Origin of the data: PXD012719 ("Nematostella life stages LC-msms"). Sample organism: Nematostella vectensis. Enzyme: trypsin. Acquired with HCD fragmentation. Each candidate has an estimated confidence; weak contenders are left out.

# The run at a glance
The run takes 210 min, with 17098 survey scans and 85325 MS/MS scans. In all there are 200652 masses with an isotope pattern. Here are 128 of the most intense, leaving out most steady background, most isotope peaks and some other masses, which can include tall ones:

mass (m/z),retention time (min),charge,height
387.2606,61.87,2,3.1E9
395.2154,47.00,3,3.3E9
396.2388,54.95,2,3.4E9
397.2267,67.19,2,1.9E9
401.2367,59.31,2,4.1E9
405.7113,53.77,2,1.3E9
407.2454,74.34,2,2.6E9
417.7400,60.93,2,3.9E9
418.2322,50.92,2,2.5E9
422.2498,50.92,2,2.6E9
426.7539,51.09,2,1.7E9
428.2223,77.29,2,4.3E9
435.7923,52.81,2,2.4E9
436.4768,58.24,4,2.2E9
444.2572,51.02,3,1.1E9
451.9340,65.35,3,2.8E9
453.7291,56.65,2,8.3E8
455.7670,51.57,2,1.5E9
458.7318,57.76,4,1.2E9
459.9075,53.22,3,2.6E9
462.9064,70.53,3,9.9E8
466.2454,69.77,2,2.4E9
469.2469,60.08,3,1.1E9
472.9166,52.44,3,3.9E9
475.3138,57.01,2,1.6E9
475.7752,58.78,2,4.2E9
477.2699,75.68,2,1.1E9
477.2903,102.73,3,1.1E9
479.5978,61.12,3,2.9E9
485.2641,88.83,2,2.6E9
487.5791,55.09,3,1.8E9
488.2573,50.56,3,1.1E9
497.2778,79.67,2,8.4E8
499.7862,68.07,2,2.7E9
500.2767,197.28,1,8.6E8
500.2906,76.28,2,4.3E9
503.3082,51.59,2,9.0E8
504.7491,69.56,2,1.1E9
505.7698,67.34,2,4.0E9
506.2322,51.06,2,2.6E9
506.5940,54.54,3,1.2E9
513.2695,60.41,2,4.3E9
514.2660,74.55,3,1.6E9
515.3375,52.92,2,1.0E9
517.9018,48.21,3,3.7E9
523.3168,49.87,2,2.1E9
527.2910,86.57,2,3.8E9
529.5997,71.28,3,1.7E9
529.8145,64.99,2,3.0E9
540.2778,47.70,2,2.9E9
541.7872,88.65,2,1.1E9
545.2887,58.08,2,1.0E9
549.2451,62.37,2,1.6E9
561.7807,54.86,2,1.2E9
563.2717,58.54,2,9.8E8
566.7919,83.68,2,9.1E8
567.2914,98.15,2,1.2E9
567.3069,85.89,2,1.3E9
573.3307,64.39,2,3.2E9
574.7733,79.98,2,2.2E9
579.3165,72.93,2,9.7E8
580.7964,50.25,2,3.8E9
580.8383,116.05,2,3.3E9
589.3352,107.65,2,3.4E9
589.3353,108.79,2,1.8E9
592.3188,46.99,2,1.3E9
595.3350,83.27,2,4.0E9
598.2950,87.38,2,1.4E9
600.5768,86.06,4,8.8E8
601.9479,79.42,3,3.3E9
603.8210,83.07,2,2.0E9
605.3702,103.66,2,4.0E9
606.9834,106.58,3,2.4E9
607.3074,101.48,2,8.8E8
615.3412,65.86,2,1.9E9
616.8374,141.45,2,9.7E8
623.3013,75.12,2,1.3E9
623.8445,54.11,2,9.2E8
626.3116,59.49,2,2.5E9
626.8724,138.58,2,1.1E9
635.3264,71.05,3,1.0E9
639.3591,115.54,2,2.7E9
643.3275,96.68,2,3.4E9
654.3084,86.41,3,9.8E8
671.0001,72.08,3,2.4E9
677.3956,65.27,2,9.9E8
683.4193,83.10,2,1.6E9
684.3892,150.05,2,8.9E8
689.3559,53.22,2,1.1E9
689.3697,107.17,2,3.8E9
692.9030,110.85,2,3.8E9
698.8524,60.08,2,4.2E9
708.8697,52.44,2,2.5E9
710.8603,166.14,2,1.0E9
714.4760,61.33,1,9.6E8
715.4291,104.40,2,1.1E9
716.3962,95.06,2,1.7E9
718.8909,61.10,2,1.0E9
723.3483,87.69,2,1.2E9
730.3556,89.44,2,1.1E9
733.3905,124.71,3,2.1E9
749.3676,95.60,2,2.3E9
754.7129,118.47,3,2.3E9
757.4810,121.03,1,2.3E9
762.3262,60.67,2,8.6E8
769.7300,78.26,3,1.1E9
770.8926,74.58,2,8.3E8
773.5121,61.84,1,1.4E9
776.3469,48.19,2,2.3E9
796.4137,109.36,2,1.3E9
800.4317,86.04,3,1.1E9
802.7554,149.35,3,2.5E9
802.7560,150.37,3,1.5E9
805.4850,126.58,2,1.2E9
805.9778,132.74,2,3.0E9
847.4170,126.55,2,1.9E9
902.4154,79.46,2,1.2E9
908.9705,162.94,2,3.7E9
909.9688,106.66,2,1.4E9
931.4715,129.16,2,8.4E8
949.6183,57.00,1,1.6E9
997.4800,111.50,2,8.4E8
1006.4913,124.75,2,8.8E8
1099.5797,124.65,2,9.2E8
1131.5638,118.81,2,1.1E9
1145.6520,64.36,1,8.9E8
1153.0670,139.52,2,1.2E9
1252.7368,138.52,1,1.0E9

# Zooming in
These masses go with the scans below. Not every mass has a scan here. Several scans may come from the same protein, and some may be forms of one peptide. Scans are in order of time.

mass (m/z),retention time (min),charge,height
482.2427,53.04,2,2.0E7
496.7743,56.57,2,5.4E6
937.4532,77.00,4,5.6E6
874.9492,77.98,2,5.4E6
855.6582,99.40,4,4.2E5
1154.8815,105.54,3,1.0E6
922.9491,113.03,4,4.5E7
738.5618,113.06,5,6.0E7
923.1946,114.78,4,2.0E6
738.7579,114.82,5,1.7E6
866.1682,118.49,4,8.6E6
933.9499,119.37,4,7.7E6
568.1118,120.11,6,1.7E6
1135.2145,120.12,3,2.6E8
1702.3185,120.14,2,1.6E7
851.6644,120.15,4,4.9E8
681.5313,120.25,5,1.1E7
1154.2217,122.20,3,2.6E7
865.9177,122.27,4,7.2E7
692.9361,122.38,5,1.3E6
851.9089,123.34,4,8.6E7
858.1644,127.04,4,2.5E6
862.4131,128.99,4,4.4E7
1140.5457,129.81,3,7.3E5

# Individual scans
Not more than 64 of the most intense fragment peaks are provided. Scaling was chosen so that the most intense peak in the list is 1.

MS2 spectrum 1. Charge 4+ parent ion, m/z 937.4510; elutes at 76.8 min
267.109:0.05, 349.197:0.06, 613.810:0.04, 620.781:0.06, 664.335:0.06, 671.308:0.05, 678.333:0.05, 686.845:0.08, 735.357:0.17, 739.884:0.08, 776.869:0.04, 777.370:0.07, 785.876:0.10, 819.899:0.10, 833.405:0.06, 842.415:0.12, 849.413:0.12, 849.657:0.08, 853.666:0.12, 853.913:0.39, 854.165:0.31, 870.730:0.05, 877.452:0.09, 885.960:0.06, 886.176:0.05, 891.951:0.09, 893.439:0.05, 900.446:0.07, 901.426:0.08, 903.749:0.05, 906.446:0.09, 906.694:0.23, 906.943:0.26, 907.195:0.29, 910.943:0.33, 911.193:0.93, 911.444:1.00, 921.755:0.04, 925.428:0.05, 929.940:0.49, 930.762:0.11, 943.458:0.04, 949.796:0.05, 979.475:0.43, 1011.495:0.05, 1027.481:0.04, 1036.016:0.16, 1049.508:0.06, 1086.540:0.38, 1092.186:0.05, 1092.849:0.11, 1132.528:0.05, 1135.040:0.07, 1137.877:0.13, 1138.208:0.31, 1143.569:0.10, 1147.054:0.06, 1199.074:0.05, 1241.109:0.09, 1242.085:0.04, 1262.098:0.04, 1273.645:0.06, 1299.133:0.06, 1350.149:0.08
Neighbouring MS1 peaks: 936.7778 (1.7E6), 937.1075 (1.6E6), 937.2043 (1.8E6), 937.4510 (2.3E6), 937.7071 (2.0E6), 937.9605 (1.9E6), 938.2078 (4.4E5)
Ions assigned: -
Leading candidate: no confident match

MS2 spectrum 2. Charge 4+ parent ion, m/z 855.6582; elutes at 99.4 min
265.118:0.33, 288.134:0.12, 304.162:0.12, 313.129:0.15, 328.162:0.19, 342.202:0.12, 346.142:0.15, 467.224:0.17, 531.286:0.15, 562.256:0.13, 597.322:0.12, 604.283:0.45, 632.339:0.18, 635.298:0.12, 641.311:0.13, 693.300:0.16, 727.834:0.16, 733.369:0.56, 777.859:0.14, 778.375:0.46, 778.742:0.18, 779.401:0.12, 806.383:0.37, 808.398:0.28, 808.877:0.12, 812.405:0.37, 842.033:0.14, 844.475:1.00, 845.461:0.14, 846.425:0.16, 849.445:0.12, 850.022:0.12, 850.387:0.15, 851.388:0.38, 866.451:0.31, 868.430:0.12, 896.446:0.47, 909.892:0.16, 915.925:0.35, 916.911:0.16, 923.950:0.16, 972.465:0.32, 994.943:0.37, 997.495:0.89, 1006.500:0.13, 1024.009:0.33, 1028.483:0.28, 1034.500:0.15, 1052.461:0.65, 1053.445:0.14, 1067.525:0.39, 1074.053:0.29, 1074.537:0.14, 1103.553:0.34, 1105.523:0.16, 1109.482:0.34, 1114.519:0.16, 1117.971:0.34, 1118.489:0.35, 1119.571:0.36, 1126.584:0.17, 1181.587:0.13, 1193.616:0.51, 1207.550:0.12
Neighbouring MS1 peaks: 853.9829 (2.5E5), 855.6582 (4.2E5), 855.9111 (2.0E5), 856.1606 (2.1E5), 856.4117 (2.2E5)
Ions assigned: 304.16 y2, 531.29 y4, 632.34 y5, 896.45 y7, 997.50 y8, 1193.62 y10, 597.32 y10++, 923.95 b16++, 808.40 b21+++, 778.38 b7-H2O, 808.88 b14-H2O++, 851.39 precursor-NH3++++
Leading candidate: TKHENSVFTVM[Oxidation]ENTLVGYC[Carbamidomethyl]PVTYTTLNER
Match confidence: 0.40

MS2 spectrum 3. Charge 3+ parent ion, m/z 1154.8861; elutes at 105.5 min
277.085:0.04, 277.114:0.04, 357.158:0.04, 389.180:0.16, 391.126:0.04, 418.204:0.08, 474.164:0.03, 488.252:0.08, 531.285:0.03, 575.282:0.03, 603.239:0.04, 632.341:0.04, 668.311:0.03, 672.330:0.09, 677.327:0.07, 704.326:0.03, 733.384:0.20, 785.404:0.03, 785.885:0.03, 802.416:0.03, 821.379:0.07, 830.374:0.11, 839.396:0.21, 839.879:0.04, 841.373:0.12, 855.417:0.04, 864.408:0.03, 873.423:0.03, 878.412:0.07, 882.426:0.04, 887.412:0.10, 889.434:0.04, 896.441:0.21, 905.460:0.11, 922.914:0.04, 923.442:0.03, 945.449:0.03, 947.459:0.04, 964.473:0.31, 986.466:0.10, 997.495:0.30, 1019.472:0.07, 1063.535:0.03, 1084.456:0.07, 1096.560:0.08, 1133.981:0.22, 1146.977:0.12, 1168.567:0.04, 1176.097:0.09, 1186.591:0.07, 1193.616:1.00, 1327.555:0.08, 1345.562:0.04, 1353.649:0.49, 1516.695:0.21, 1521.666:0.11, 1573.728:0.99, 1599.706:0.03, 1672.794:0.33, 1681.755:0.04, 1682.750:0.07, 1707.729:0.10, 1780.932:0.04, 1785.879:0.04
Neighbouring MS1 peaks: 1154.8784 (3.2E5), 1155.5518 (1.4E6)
Ions assigned: 418.20 y3, 531.29 y4, 632.34 y5, 733.38 y6, 896.44 y7, 997.50 y8, 1096.56 y9, 1193.62 y10, 1353.65 y11, 677.33 y11++, 1516.70 y12, 1573.73 y13, 1672.79 y14, 1785.88 y15, 839.40 b7, 986.47 b8, 1186.59 b10, 945.45 b16++, 668.31 y11-H2O++, 821.38 b7-H2O, 1168.57 b10-H2O, 830.37 b14-H2O++, 887.41 b15-NH3++, 277.09 int(M[Oxidation]E), 357.16 int(C[Carbamidomethyl]PV), 391.13 int(M[Oxidation]EN)
Leading candidate: TK[Carbamyl]HENSVFTVM[Oxidation]ENTLVGYC[Carbamidomethyl]PVTYTTLNER
Match confidence: 0.45
Alternative assignments: [Carbamyl]-TKHENSVFTVM[Oxidation]ENTLVGYC[Carbamidomethyl]PVTYTTLNER - 0.40
These differ only in where the modification sits.

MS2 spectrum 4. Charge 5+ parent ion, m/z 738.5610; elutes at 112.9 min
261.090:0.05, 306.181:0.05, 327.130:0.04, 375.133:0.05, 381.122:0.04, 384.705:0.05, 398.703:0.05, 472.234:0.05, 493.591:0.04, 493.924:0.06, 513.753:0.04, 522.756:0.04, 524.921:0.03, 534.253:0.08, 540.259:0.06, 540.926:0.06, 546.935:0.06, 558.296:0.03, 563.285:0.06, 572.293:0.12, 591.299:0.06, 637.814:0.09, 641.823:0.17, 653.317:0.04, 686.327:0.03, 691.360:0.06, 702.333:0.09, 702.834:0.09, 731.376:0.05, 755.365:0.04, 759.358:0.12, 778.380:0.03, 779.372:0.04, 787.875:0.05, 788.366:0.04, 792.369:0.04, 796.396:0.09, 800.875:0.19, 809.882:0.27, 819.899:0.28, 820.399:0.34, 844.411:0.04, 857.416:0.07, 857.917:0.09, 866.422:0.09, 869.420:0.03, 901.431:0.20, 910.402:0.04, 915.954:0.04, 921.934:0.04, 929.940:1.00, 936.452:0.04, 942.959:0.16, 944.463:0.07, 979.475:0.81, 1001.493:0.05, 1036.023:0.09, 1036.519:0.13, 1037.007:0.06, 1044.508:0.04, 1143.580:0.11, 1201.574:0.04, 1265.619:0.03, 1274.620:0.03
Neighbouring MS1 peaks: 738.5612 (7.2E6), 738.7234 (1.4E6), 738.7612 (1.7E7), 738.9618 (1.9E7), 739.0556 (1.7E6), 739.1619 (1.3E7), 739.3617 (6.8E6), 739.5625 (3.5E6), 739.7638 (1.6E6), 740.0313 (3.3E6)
Ions assigned: 591.30 y9++, 641.82 y10++, 691.36 y11++, 493.59 y12+++, 819.90 y13++, 546.94 y13+++, 901.43 y14++, 929.94 y15++, 979.48 y16++, 653.32 y16+++, 1036.02 y17++, 796.40 b7, 398.70 b7++, 472.23 b8++, 1044.51 b9, 522.76 b9++, 1143.58 b10, 572.29 b10++, 1274.62 b11, 637.81 b11++, 702.33 b12++, 759.36 b13++, 809.88 b14++, 540.26 b14+++, 866.42 b15++, 915.95 b16++, 944.46 b17++, 686.33 y5-NH3, 1001.49 y8-NH3, 1265.62 y10-NH3, 731.38 y12-NH3++, 778.38 b7-H2O, 779.37 b7-NH3, 513.75 b9-H2O++, 563.29 b10-H2O++, 800.88 b14-H2O++, 857.42 b15-H2O++, 857.92 b15-NH3++, 261.09 int(ME), 375.13 int(MEN), 381.12 int(GYC[Carbamidomethyl]), 493.92 y12+++ isotope, 702.83 b12++ isotope, 820.40 y13++ isotope, 1036.52 y17++ isotope
Leading candidate: TKHENSVFTVMENTLVGYC[Carbamidomethyl]PVTYTTLNERER
Match confidence: 0.99

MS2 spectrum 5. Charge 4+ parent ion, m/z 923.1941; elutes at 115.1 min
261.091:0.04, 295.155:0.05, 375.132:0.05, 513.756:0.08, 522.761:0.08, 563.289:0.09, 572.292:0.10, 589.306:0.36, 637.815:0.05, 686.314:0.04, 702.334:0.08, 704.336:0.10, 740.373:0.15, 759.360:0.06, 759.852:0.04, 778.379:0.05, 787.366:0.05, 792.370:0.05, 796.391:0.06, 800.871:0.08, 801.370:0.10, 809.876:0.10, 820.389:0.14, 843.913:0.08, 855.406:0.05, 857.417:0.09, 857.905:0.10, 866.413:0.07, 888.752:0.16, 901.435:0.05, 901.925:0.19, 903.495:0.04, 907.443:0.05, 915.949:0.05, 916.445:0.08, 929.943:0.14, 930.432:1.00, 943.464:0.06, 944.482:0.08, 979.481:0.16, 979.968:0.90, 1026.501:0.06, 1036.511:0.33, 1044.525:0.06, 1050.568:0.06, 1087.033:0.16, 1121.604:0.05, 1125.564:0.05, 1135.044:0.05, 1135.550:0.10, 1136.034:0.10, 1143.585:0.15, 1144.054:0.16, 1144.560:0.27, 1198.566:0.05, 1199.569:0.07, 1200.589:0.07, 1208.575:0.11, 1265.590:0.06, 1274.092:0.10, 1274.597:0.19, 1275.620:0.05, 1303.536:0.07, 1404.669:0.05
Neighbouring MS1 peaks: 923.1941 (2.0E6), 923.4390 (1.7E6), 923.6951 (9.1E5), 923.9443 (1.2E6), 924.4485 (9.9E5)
Relative to scan 4, this peptide measures about 0.98 Da heavier. The peaks in common include scan 4's b11, b11++, b12++, b13++, b14++, b15++, b16++ and b17++. Shifted by that mass, divided by the ion's charge: scan 4's y13++ to 820.39, y14++ to 901.93, y15++ to 930.43, y16++ to 979.97, y17++ to 1036.51.
Ions assigned: 589.31 y4, 295.16 y4++, 704.34 y5, 740.37 y12++, 820.39 y13++, 901.93 y14++, 930.43 y15++, 979.97 y16++, 1036.51 y17++, 1087.03 y18++, 1144.05 y19++, 1208.58 y20++, 1274.09 y21++, 916.45 y23+++, 796.39 b7, 943.46 b8, 1044.53 b9, 522.76 b9++, 1143.59 b10, 572.29 b10++, 1274.60 b11, 637.82 b11++, 702.33 b12++, 759.36 b13++, 809.88 b14++, 866.41 b15++, 915.95 b16++, 944.48 b17++, 686.31 y5-H2O, 901.44 y7-NH3, 1265.59 y10-H2O, 1135.04 y19-H2O++, 1135.55 y19-NH3++, 1199.57 y20-H2O++, 778.38 b7-H2O, 1026.50 b9-H2O, 513.76 b9-H2O++, 1125.56 b10-H2O, 563.29 b10-H2O++, 800.87 b14-H2O++, 801.37 b14-NH3++, 857.42 b15-H2O++, 857.91 b15-NH3++, 907.44 b16-NH3++, 261.09 int(ME), 375.13 int(MEN), 1144.56 y19++ isotope
Leading candidate: TKHENSVFTVMENTLVGYC[Carbamidomethyl]PVTYTTLN[Deamidated]ERER
Match confidence: 0.98

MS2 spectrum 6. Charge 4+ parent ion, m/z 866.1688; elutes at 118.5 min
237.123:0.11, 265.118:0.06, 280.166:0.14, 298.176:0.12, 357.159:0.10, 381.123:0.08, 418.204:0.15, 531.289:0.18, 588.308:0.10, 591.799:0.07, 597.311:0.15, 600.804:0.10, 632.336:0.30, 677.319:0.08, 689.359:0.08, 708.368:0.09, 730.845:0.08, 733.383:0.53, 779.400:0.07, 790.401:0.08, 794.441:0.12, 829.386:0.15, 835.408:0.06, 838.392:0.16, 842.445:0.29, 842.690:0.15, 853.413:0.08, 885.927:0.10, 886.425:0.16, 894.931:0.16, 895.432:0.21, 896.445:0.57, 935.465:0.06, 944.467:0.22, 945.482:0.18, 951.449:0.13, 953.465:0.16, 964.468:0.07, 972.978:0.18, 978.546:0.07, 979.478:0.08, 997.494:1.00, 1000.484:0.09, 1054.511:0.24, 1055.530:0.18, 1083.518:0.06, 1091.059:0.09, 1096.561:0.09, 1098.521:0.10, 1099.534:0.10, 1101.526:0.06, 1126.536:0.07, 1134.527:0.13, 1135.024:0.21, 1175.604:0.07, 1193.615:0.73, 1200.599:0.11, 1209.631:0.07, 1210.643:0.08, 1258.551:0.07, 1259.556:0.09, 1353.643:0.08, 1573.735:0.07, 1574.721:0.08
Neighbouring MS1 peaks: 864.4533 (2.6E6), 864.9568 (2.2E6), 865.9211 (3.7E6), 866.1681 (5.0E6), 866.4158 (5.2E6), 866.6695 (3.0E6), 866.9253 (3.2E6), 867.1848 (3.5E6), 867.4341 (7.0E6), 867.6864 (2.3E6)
Ions assigned: 418.20 y3, 531.29 y4, 632.34 y5, 733.38 y6, 896.45 y7, 997.49 y8, 1096.56 y9, 1193.62 y10, 597.31 y10++, 1353.64 y11, 1573.74 y13, 895.43 b15++, 1135.02 b19++, 979.48 y8-H2O, 1175.60 y10-H2O, 588.31 y10-H2O++, 886.43 b15-H2O++, 964.47 b17-H2O++, 237.12 int(TY-CO), 265.12 int(TY), 280.17 int(PVT-H2O), 298.18 int(PVT), 357.16 int(C[Carbamidomethyl]PV), 381.12 int(GYC[Carbamidomethyl])
Leading candidate: [Acetyl]-TKHENSVFTVM[Oxidation]ENTLVGYC[Carbamidomethyl]PVTYTTLNER
Match confidence: 0.20
Alternative assignments: TK[Acetyl]HENSVFTVM[Oxidation]ENTLVGYC[Carbamidomethyl]PVTYTTLNER - 0.10
These differ only in where the modification sits.

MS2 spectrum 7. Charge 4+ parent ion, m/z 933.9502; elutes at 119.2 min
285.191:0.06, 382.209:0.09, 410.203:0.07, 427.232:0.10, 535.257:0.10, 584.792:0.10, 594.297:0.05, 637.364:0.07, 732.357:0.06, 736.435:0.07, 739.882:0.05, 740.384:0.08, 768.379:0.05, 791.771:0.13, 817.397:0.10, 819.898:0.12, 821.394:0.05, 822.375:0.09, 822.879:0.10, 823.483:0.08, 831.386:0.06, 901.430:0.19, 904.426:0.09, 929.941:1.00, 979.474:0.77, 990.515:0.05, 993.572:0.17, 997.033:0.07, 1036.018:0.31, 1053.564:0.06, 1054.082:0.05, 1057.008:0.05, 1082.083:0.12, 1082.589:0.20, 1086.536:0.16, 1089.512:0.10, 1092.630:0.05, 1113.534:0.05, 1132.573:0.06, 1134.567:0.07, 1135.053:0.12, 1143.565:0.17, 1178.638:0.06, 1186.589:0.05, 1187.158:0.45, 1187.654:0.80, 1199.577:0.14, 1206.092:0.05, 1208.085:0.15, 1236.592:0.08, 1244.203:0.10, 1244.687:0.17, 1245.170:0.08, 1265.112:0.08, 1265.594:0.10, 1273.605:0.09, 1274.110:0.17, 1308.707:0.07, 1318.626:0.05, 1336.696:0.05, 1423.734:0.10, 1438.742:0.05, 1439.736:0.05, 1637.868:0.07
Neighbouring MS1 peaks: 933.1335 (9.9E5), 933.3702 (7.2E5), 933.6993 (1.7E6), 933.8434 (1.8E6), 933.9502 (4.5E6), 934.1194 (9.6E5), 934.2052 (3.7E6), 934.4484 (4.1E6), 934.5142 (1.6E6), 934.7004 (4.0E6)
Ions assigned: 739.88 y12++, 819.90 y13++, 901.43 y14++, 929.94 y15++, 979.47 y16++, 1036.02 y17++, 1086.54 y18++, 1143.57 y19++, 1208.09 y20++, 1273.61 y21++, 1134.57 y19-H2O++, 1135.05 y19-NH3++, 1199.58 y20-NH3++, 822.38 b7-H2O, 740.38 y12++ isotope, 1274.11 y21++ isotope
Leading candidate: TKHE[Carboxy]NSVFTVMENTLVGYC[Carbamidomethyl]PVTYTTLNERER
Match confidence: 0.35

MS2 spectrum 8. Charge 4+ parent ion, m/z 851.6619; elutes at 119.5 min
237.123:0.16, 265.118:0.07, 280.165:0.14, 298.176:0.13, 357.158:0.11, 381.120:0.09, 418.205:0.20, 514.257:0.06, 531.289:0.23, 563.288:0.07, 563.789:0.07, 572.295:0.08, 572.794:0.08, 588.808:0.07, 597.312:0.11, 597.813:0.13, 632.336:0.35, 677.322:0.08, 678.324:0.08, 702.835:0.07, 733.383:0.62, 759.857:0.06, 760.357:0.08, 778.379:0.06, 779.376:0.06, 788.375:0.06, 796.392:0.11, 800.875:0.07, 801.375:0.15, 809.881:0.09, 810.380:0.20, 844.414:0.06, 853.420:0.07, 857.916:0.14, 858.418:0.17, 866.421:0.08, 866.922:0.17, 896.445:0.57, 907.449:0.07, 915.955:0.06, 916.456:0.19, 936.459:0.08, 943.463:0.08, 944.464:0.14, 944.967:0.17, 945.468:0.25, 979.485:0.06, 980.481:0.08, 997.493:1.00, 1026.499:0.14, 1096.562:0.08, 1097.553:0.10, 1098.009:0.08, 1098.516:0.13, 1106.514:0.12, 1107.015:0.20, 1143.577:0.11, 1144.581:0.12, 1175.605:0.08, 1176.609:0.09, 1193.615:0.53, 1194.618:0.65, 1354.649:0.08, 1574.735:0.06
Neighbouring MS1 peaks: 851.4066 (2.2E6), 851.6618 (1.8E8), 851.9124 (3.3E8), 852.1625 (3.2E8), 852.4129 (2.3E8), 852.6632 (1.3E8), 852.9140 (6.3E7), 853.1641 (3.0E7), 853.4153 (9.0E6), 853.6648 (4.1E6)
Against scan 4, this peptide measures about 285.15 Da lighter. The peaks in common include scan 4's b7, b10, b10++, b14++, b15++, b16++ and b17++. Moved by the same mass, divided by the ion's charge: that scan's y13++ to 677.32 (y11++ here).
Ions assigned: 418.21 y3, 531.29 y4, 632.34 y5, 733.38 y6, 896.45 y7, 997.49 y8, 1096.56 y9, 1193.62 y10, 597.31 y10++, 677.32 y11++, 796.39 b7, 943.46 b8, 1143.58 b10, 572.30 b10++, 809.88 b14++, 866.42 b15++, 915.96 b16++, 944.46 b17++, 514.26 y4-NH3, 979.49 y8-H2O, 1175.61 y10-H2O, 778.38 b7-H2O, 1026.50 b9-H2O, 563.29 b10-H2O++, 800.88 b14-H2O++, 857.92 b15-NH3++, 907.45 b16-NH3++, 237.12 int(TY-CO), 265.12 int(TY), 280.17 int(PVT-H2O), 298.18 int(PVT), 357.16 int(C[Carbamidomethyl]PV), 381.12 int(GYC[Carbamidomethyl]), 563.79 b10-H2O++ isotope, 572.79 b10++ isotope, 597.81 y10++ isotope, 779.38 b7-H2O isotope, 858.42 b15-NH3++ isotope, 944.97 b17++ isotope, 945.47 b17++ 2nd isotope, 980.48 y8-H2O isotope, 1144.58 b10 isotope, 1176.61 y10-H2O isotope, 1194.62 y10 isotope
Leading candidate: TKHENSVFTVMENTLVGYC[Carbamidomethyl]PVTYTTLNER
Match confidence: 0.99

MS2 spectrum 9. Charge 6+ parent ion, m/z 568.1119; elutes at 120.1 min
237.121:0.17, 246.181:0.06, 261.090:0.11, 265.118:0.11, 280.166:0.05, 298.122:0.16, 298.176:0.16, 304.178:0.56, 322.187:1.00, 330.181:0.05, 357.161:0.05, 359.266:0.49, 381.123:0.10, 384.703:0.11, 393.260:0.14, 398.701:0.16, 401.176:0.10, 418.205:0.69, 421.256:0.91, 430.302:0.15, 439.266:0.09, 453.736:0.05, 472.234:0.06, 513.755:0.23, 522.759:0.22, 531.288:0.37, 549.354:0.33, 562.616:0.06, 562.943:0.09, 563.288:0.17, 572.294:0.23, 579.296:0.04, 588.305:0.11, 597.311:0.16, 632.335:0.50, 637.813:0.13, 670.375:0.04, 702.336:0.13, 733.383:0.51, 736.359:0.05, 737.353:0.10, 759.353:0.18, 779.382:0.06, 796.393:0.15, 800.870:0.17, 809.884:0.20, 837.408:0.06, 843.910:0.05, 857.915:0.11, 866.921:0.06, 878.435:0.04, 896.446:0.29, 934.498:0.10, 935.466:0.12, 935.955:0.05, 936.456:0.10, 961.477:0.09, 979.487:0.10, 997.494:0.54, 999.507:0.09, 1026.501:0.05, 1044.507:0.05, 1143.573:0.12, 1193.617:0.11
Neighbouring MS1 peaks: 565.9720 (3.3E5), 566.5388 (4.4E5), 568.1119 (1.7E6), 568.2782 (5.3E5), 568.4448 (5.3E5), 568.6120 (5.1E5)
The same neutral mass as scan 8, at another charge. The peaks in common include scan 8's y3, y4, y5, y6, y7, y8, y10 and y10++.
Ions assigned: 418.21 y3, 531.29 y4, 632.34 y5, 733.38 y6, 896.45 y7, 997.49 y8, 1193.62 y10, 597.31 y10++, 796.39 b7, 398.70 b7++, 472.23 b8++, 1044.51 b9, 522.76 b9++, 1143.57 b10, 572.29 b10++, 637.81 b11++, 702.34 b12++, 759.35 b13++, 809.88 b14++, 401.18 y3-NH3, 878.44 y7-H2O, 979.49 y8-H2O, 588.31 y10-H2O++, 1026.50 b9-H2O, 513.76 b9-H2O++, 563.29 b10-H2O++, 800.87 b14-H2O++, 857.92 b15-NH3++, 935.47 b17-H2O++, 935.96 b17-NH3++, 237.12 int(TY-CO), 261.09 int(ME), 265.12 int(TY), 280.17 int(PVT-H2O), 298.18 int(PVT), 357.16 int(C[Carbamidomethyl]PV), 381.12 int(GYC[Carbamidomethyl]), 936.46 b17-NH3++ isotope
Leading candidate: TKHENSVFTVMENTLVGYC[Carbamidomethyl]PVTYTTLNER
Match confidence: 0.99

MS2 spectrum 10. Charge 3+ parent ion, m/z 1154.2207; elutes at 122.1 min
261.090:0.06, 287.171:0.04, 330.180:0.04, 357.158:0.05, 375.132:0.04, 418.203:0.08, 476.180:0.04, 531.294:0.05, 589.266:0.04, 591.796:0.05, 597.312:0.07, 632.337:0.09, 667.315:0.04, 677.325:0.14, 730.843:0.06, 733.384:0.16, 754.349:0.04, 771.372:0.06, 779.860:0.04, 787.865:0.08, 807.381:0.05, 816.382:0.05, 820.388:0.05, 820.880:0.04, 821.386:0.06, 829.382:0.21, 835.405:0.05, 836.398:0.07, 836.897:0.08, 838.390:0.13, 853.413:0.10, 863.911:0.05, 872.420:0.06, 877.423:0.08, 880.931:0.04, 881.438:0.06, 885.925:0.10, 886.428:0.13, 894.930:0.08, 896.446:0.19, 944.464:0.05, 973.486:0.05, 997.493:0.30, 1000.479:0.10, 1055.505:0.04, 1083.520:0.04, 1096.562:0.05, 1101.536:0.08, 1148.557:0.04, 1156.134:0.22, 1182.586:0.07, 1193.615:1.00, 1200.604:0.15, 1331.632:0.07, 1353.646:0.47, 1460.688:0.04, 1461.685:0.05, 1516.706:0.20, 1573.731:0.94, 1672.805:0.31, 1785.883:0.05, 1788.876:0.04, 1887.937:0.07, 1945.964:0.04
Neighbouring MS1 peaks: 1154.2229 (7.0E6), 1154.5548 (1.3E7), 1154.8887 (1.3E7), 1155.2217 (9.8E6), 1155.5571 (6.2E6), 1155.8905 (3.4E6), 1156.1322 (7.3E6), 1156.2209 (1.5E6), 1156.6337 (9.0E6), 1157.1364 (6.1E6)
Ions assigned: 418.20 y3, 531.29 y4, 632.34 y5, 733.38 y6, 896.45 y7, 997.49 y8, 1096.56 y9, 1193.62 y10, 597.31 y10++, 1353.65 y11, 677.33 y11++, 1516.71 y12, 1573.73 y13, 1672.81 y14, 836.90 y14++, 1785.88 y15, 287.17 b2, 667.32 b5, 754.35 b6, 853.41 b7, 1000.48 b8, 1101.54 b9, 1200.60 b10, 1331.63 b11, 1460.69 b12, 730.84 b12++, 787.87 b13++, 838.39 b14++, 1788.88 b15, 894.93 b15++, 1887.94 b16, 944.46 b16++, 835.41 b7-H2O, 836.40 b7-NH3, 1083.52 b9-H2O, 1182.59 b10-H2O, 591.80 b10-H2O++, 829.38 b14-H2O++, 885.93 b15-H2O++, 886.43 b15-NH3++, 1148.56 precursor-NH3+++, 261.09 int(ME), 357.16 int(C[Carbamidomethyl]PV), 375.13 int(MEN), 476.18 int(MENT), 1461.69 b12 isotope
Leading candidate: [Carbamidomethyl]-TKHENSVFTVMENTLVGYC[Carbamidomethyl]PVTYTTLNER
Match confidence: 0.45
Alternative assignments: TK[Carbamidomethyl]HENSVFTVMENTLVGYC[Carbamidomethyl]PVTYTTLNER - 0.20; TKH[Carbamidomethyl]ENSVFTVMENTLVGYC[Carbamidomethyl]PVTYTTLNER - 0.05
These differ only in where the modification sits.

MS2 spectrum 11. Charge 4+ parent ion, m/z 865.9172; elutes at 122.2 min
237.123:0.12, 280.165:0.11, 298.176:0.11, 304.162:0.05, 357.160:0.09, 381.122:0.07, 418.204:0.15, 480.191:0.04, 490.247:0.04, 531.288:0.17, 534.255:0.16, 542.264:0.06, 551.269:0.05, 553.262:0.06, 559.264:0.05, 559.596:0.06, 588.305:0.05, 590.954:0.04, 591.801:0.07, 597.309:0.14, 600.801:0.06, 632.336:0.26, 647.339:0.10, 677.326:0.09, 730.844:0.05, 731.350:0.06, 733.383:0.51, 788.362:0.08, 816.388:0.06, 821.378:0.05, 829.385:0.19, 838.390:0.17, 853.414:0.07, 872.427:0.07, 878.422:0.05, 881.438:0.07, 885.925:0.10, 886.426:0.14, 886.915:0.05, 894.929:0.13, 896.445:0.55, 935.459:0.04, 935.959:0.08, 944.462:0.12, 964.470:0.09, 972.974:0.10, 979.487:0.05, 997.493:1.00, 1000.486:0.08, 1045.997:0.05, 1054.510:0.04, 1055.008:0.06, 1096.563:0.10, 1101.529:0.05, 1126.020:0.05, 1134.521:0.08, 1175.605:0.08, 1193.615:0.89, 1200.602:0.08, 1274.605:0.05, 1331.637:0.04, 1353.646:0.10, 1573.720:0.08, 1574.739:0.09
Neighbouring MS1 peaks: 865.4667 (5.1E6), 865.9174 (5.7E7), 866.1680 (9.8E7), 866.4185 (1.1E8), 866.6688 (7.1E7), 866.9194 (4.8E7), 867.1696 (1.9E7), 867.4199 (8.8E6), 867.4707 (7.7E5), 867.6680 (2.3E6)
Ions assigned: 304.16 y2, 418.20 y3, 531.29 y4, 632.34 y5, 733.38 y6, 896.45 y7, 997.49 y8, 1096.56 y9, 1193.62 y10, 597.31 y10++, 1353.65 y11, 677.33 y11++, 1573.72 y13, 853.41 b7, 1000.49 b8, 1101.53 b9, 551.27 b9++, 1200.60 b10, 600.80 b10++, 1331.64 b11, 730.84 b12++, 1574.74 b13, 838.39 b14++, 559.26 b14+++, 894.93 b15++, 944.46 b16++, 972.97 b17++, 1054.51 b18++, 1134.52 b19++, 979.49 y8-H2O, 490.25 y8-H2O++, 1175.61 y10-H2O, 588.31 y10-H2O++, 542.26 b9-H2O++, 591.80 b10-H2O++, 829.39 b14-H2O++, 885.93 b15-H2O++, 886.43 b15-NH3++, 935.46 b16-H2O++, 935.96 b16-NH3++, 964.47 b17-NH3++, 1046.00 b18-NH3++, 1126.02 b19-NH3++, 1274.61 b22-NH3++, 280.17 int(PVT-H2O), 298.18 int(PVT), 357.16 int(C[Carbamidomethyl]PV), 381.12 int(GYC[Carbamidomethyl]), 480.19 int(VGYC[Carbamidomethyl]), 559.60 b14+++ isotope, 731.35 b12++ isotope, 1055.01 b18++ isotope
Leading candidate: TKH[Carbamidomethyl]ENSVFTVMENTLVGYC[Carbamidomethyl]PVTYTTLNER
Match confidence: 0.35
Alternative assignments: TK[Carbamidomethyl]HENSVFTVMENTLVGYC[Carbamidomethyl]PVTYTTLNER - 0.25; [Carbamidomethyl]-TKHENSVFTVMENTLVGYC[Carbamidomethyl]PVTYTTLNER - 0.05; TKHE[Carbamidomethyl]NSVFTVMENTLVGYC[Carbamidomethyl]PVTYTTLNER - 0.05
These differ only in where the modification sits.

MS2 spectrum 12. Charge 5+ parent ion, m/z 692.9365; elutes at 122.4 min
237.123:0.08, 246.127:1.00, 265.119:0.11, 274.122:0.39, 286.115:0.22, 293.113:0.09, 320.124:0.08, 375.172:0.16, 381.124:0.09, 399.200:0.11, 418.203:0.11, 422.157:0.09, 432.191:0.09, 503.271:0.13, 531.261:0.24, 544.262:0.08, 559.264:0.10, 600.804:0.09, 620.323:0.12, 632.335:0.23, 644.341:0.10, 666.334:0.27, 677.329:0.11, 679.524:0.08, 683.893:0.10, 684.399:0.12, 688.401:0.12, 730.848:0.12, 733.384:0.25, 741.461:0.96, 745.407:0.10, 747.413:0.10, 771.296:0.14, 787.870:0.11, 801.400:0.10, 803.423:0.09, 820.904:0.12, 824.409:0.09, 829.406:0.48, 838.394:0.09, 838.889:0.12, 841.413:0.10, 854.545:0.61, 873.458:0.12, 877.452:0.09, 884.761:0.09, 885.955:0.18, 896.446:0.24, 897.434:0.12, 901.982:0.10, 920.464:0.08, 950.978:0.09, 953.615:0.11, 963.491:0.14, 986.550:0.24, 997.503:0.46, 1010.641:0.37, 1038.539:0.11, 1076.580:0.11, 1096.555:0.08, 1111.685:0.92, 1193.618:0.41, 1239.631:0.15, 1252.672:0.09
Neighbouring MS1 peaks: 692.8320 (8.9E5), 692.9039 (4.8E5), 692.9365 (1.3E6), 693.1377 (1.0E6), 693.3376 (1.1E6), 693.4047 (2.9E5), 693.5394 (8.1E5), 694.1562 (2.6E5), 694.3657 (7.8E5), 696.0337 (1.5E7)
Ions assigned: 418.20 y3, 632.34 y5, 733.38 y6, 896.45 y7, 997.50 y8, 1096.56 y9, 1193.62 y10, 677.33 y11++, 600.80 b10++, 666.33 b11++, 730.85 b12++, 787.87 b13++, 838.39 b14++, 559.26 b14+++, 381.12 int(GYC[Carbamidomethyl]), 838.89 b14++ isotope
Leading candidate: TKH[Carbamidomethyl]ENSVFTVMENTLVGYC[Carbamidomethyl]PVTYTTLNER
Match confidence: 0.15
Alternative assignments: TK[Carbamidomethyl]HENSVFTVMENTLVGYC[Carbamidomethyl]PVTYTTLNER - 0.10
These differ only in where the modification sits.

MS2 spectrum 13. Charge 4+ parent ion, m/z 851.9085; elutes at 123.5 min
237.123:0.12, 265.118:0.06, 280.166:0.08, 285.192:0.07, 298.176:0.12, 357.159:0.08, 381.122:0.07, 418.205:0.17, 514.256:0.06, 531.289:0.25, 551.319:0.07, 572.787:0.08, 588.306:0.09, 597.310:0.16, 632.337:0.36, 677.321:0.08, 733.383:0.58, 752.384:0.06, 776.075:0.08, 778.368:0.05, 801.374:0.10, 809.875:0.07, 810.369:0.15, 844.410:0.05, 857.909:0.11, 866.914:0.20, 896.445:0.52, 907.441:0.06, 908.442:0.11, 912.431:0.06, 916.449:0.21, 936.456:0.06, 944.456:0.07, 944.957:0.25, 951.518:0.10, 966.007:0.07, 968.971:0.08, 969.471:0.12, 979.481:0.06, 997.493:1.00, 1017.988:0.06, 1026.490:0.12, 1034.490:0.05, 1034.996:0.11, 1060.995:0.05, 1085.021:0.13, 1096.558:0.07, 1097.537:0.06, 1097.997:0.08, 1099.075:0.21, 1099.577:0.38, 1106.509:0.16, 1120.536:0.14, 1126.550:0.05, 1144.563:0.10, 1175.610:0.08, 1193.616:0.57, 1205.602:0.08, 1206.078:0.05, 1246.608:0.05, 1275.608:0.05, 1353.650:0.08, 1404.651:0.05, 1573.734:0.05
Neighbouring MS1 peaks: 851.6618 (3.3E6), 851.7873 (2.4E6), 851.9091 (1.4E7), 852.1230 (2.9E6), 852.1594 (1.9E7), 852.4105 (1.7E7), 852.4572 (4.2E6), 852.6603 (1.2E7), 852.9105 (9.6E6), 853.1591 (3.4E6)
Relative to scan 9, the neutral mass is about 0.98 Da heavier. The peaks in common include scan 9's y3, y4, y5, y6, y7, y8, y10 and y10++. Shifted by that mass, divided by the ion's charge: scan 9's b10 to 1144.56, b10++ to 572.79, b14++ to 810.37.
Ions assigned: 418.21 y3, 531.29 y4, 632.34 y5, 733.38 y6, 896.45 y7, 997.49 y8, 1096.56 y9, 1193.62 y10, 597.31 y10++, 1353.65 y11, 677.32 y11++, 1573.73 y13, 944.46 b8, 1144.56 b10, 572.79 b10++, 1275.61 b11, 1404.65 b12, 810.37 b14++, 866.91 b15++, 916.45 b16++, 944.96 b17++, 1026.49 b18++, 1106.51 b19++, 1034.49 b27+++, 514.26 y4-NH3, 979.48 y8-H2O, 1175.61 y10-H2O, 588.31 y10-H2O++, 778.37 y13-H2O++, 1126.55 b10-H2O, 801.37 b14-H2O++, 857.91 b15-H2O++, 907.44 b16-H2O++, 936.46 b17-NH3++, 1017.99 b18-NH3++, 1098.00 b19-NH3++, 237.12 int(TY-CO), 265.12 int(TY), 280.17 int(PVT-H2O), 298.18 int(PVT), 357.16 int(C[Carbamidomethyl]PV), 381.12 int(GYC[Carbamidomethyl])
Leading candidate: TKHEN[Deamidated]SVFTVMENTLVGYC[Carbamidomethyl]PVTYTTLNER
Match confidence: 0.85

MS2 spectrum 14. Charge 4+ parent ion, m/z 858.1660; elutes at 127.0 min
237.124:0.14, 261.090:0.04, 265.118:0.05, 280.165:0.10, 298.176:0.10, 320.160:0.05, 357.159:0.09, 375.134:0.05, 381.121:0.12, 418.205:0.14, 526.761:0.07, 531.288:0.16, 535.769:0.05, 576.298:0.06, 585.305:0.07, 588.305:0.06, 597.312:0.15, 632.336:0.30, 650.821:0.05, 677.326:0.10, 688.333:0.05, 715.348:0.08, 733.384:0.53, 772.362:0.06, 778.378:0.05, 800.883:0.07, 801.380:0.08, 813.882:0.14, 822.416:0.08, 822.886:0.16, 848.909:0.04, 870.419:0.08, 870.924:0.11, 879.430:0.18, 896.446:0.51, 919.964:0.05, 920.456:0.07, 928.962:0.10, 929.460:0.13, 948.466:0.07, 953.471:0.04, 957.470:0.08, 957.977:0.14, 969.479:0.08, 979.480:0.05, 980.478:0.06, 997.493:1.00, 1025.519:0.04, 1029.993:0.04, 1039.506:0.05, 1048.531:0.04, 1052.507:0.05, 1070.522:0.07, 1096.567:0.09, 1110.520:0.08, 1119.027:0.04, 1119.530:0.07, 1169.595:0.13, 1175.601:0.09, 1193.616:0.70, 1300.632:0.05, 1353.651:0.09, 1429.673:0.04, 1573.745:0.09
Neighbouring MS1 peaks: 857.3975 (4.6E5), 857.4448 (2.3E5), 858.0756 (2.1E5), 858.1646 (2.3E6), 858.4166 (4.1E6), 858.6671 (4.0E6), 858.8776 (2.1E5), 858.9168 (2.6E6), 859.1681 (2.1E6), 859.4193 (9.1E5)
Ions assigned: 418.21 y3, 531.29 y4, 632.34 y5, 733.38 y6, 896.45 y7, 997.49 y8, 1096.57 y9, 1193.62 y10, 597.31 y10++, 1353.65 y11, 677.33 y11++, 1573.75 y13, 822.42 b7, 969.48 b8, 1070.52 b9, 535.77 b9++, 1169.60 b10, 585.31 b10++, 1300.63 b11, 650.82 b11++, 1429.67 b12, 715.35 b12++, 772.36 b13++, 822.89 b14++, 879.43 b15++, 928.96 b16++, 957.47 b17++, 1119.03 b19++, 979.48 y8-H2O, 980.48 y8-NH3, 1175.60 y10-H2O, 588.31 y10-H2O++, 1052.51 b9-H2O, 526.76 b9-H2O++, 576.30 b10-H2O++, 813.88 b14-H2O++, 870.42 b15-H2O++, 870.92 b15-NH3++, 919.96 b16-H2O++, 920.46 b16-NH3++, 948.47 b17-H2O++, 1029.99 b18-H2O++, 1110.52 b19-NH3++, 237.12 int(TY-CO), 261.09 int(ME), 265.12 int(TY), 280.17 int(PVT-H2O), 298.18 int(PVT), 320.16 int(VGY), 357.16 int(C[Carbamidomethyl]PV), 375.13 int(MEN), 381.12 int(GYC[Carbamidomethyl]), 929.46 b16++ isotope, 957.98 b17++ isotope, 1119.53 b19++ isotope
Leading candidate: [Delta:H(2)C(2)]-TKHENSVFTVMENTLVGYC[Carbamidomethyl]PVTYTTLNER
Match confidence: 0.35

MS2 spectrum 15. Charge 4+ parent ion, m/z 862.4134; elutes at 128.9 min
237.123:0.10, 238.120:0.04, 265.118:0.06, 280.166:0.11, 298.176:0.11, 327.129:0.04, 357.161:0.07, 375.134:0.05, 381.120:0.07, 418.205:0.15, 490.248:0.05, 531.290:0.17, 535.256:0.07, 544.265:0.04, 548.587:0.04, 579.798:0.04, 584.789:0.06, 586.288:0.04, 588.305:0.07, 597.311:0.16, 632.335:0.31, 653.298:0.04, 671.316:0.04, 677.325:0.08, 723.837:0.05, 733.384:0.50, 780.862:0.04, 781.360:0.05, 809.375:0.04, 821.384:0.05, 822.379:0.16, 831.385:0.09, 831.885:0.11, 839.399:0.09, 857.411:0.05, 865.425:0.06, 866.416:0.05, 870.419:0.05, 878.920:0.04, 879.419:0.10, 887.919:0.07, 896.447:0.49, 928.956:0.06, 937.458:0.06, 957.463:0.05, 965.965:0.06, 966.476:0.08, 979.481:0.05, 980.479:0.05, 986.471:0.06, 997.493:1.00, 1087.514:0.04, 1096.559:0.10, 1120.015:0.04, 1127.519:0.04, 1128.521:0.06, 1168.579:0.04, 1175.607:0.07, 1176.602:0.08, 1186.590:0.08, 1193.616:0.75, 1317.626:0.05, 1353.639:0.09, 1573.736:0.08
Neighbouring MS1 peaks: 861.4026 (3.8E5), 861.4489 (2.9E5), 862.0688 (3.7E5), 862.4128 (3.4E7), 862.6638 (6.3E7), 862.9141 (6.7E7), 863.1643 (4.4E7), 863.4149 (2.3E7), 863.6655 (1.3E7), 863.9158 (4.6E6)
Against scan 9, the neutral mass is about 43.00 Da heavier. Recurring here: scan 9's y3, y4, y5, y6, y7, y8, y10 and y10++. Moved by the same mass, divided by the ion's charge: that scan's b7 to 839.40, b9 to 1087.51, b9++ to 544.27, b10 to 1186.59, b12++ to 723.84.
Ions assigned: 418.21 y3, 531.29 y4, 632.34 y5, 733.38 y6, 896.45 y7, 997.49 y8, 1096.56 y9, 1193.62 y10, 597.31 y10++, 1353.64 y11, 677.33 y11++, 1573.74 y13, 653.30 b5, 839.40 b7, 986.47 b8, 1087.51 b9, 544.27 b9++, 1186.59 b10, 1317.63 b11, 723.84 b12++, 780.86 b13++, 831.39 b14++, 887.92 b15++, 937.46 b16++, 965.97 b17++, 1127.52 b19++, 879.42 y7-NH3, 979.48 y8-H2O, 980.48 y8-NH3, 490.25 y8-H2O++, 1175.61 y10-H2O, 1176.60 y10-NH3, 588.31 y10-H2O++, 821.38 b7-H2O, 822.38 b7-NH3, 535.26 b9-H2O++, 1168.58 b10-H2O, 584.79 b10-H2O++, 878.92 b15-H2O++, 928.96 b16-NH3++, 957.46 b17-NH3++, 237.12 int(TY-CO), 265.12 int(TY), 280.17 int(PVT-H2O), 298.18 int(PVT), 357.16 int(C[Carbamidomethyl]PV), 375.13 int(MEN), 381.12 int(GYC[Carbamidomethyl]), 781.36 b13++ isotope, 831.89 b14++ isotope
Leading candidate: [Carbamyl]-TKHENSVFTVMENTLVGYC[Carbamidomethyl]PVTYTTLNER
Match confidence: 0.65

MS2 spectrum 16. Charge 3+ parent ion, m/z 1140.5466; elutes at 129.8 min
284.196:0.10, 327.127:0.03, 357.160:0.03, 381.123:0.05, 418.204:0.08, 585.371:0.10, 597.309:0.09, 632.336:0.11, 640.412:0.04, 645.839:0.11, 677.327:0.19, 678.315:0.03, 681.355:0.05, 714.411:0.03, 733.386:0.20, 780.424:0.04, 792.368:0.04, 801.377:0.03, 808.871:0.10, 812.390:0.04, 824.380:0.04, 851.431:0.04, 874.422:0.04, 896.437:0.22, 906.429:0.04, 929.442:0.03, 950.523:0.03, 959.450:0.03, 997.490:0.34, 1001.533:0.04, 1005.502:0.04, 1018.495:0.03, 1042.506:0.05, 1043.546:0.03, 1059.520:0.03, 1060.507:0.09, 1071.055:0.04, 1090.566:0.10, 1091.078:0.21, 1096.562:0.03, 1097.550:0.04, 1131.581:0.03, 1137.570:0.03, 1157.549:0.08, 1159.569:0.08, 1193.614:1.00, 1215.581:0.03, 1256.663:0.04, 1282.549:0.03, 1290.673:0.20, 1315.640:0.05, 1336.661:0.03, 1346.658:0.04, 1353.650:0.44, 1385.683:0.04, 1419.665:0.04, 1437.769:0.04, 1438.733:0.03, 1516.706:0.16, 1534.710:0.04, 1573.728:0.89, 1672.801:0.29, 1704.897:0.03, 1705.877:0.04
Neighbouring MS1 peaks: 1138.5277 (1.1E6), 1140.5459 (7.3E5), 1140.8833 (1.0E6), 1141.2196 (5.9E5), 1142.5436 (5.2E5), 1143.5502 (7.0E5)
Compared with scan 9, this peptide measures about 15.99 Da heavier. Recurring here: scan 9's y3, y5, y6, y7, y8, y10 and y10++. Moved by the same mass: that scan's b7 to 812.39, b9 to 1060.51, b10 to 1159.57.
Ions assigned: 418.20 y3, 632.34 y5, 733.39 y6, 896.44 y7, 997.49 y8, 1096.56 y9, 1193.61 y10, 597.31 y10++, 1353.65 y11, 677.33 y11++, 1516.71 y12, 1573.73 y13, 1672.80 y14, 357.16 b6++, 812.39 b7, 959.45 b8, 1060.51 b9, 1159.57 b10, 1419.67 b12, 874.42 b15++, 1042.51 b9-H2O, 808.87 b14-H2O++, 1131.58 a10, 381.12 int(GYC[Carbamidomethyl])
Leading candidate: TKH[Oxidation]ENSVFTVMENTLVGYC[Carbamidomethyl]PVTYTTLNER
Match confidence: 0.99

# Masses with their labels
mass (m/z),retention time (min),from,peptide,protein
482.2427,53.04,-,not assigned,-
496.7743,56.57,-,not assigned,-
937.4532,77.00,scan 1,not assigned,-
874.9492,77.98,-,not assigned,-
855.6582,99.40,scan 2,TKHENSVFTVM[Oxidation]ENTLVGYC[Carbamidomethyl]PVTYTTLNER (only a guess),"Vitellogenin (A7S177), if the peptide is right"
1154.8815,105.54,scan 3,TK[Carbamyl]HENSVFTVM[Oxidation]ENTLVGYC[Carbamidomethyl]PVTYTTLNER (site uncertain),Vitellogenin (A7S177)
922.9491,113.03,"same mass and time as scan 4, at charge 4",TKHENSVFTVMENTLVGYC[Carbamidomethyl]PVTYTTLNERER,Vitellogenin (A7S177)
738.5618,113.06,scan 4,TKHENSVFTVMENTLVGYC[Carbamidomethyl]PVTYTTLNERER,Vitellogenin (A7S177)
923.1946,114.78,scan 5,TKHENSVFTVMENTLVGYC[Carbamidomethyl]PVTYTTLN[Deamidated]ERER,Vitellogenin (A7S177)
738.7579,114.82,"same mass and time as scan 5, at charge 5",TKHENSVFTVMENTLVGYC[Carbamidomethyl]PVTYTTLN[Deamidated]ERER,Vitellogenin (A7S177)
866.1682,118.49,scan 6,[Acetyl]-TKHENSVFTVM[Oxidation]ENTLVGYC[Carbamidomethyl]PVTYTTLNER (only a guess),"Vitellogenin (A7S177), if the peptide is right"
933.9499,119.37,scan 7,TKHE[Carboxy]NSVFTVMENTLVGYC[Carbamidomethyl]PVTYTTLNERER (only a guess),"Vitellogenin (A7S177), if the peptide is right"
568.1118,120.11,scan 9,TKHENSVFTVMENTLVGYC[Carbamidomethyl]PVTYTTLNER,Vitellogenin (A7S177)
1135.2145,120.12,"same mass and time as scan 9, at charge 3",TKHENSVFTVMENTLVGYC[Carbamidomethyl]PVTYTTLNER,Vitellogenin (A7S177)
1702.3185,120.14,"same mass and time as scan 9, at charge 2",TKHENSVFTVMENTLVGYC[Carbamidomethyl]PVTYTTLNER,Vitellogenin (A7S177)
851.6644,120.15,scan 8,TKHENSVFTVMENTLVGYC[Carbamidomethyl]PVTYTTLNER,Vitellogenin (A7S177)
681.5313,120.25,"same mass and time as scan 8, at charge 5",TKHENSVFTVMENTLVGYC[Carbamidomethyl]PVTYTTLNER,Vitellogenin (A7S177)
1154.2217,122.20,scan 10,[Carbamidomethyl]-TKHENSVFTVMENTLVGYC[Carbamidomethyl]PVTYTTLNER (only a guess),"Vitellogenin (A7S177), if the peptide is right"
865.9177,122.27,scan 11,TKH[Carbamidomethyl]ENSVFTVMENTLVGYC[Carbamidomethyl]PVTYTTLNER (only a guess),"Vitellogenin (A7S177), if the peptide is right"
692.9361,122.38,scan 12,TKH[Carbamidomethyl]ENSVFTVMENTLVGYC[Carbamidomethyl]PVTYTTLNER (only a guess),"Vitellogenin (A7S177), if the peptide is right"
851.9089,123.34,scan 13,TKHEN[Deamidated]SVFTVMENTLVGYC[Carbamidomethyl]PVTYTTLNER,Vitellogenin (A7S177)
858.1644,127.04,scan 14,[Delta:H(2)C(2)]-TKHENSVFTVMENTLVGYC[Carbamidomethyl]PVTYTTLNER (only a guess),"Vitellogenin (A7S177), if the peptide is right"
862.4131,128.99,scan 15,[Carbamyl]-TKHENSVFTVMENTLVGYC[Carbamidomethyl]PVTYTTLNER (uncertain),"Vitellogenin (A7S177), if the peptide is right"
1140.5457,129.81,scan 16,TKH[Oxidation]ENSVFTVMENTLVGYC[Carbamidomethyl]PVTYTTLNER,Vitellogenin (A7S177)

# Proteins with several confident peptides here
- Scans 3, 4, 5, 8, 9, 13 and 16: 2 peptides of Vitellogenin (NEMVEDRAFT_v1g205229, A7S177). These scans cover residues 217-247 of its 1488 residues. Scans 2, 6, 7, 10, 11, 12, 14 and 15 may belong here too.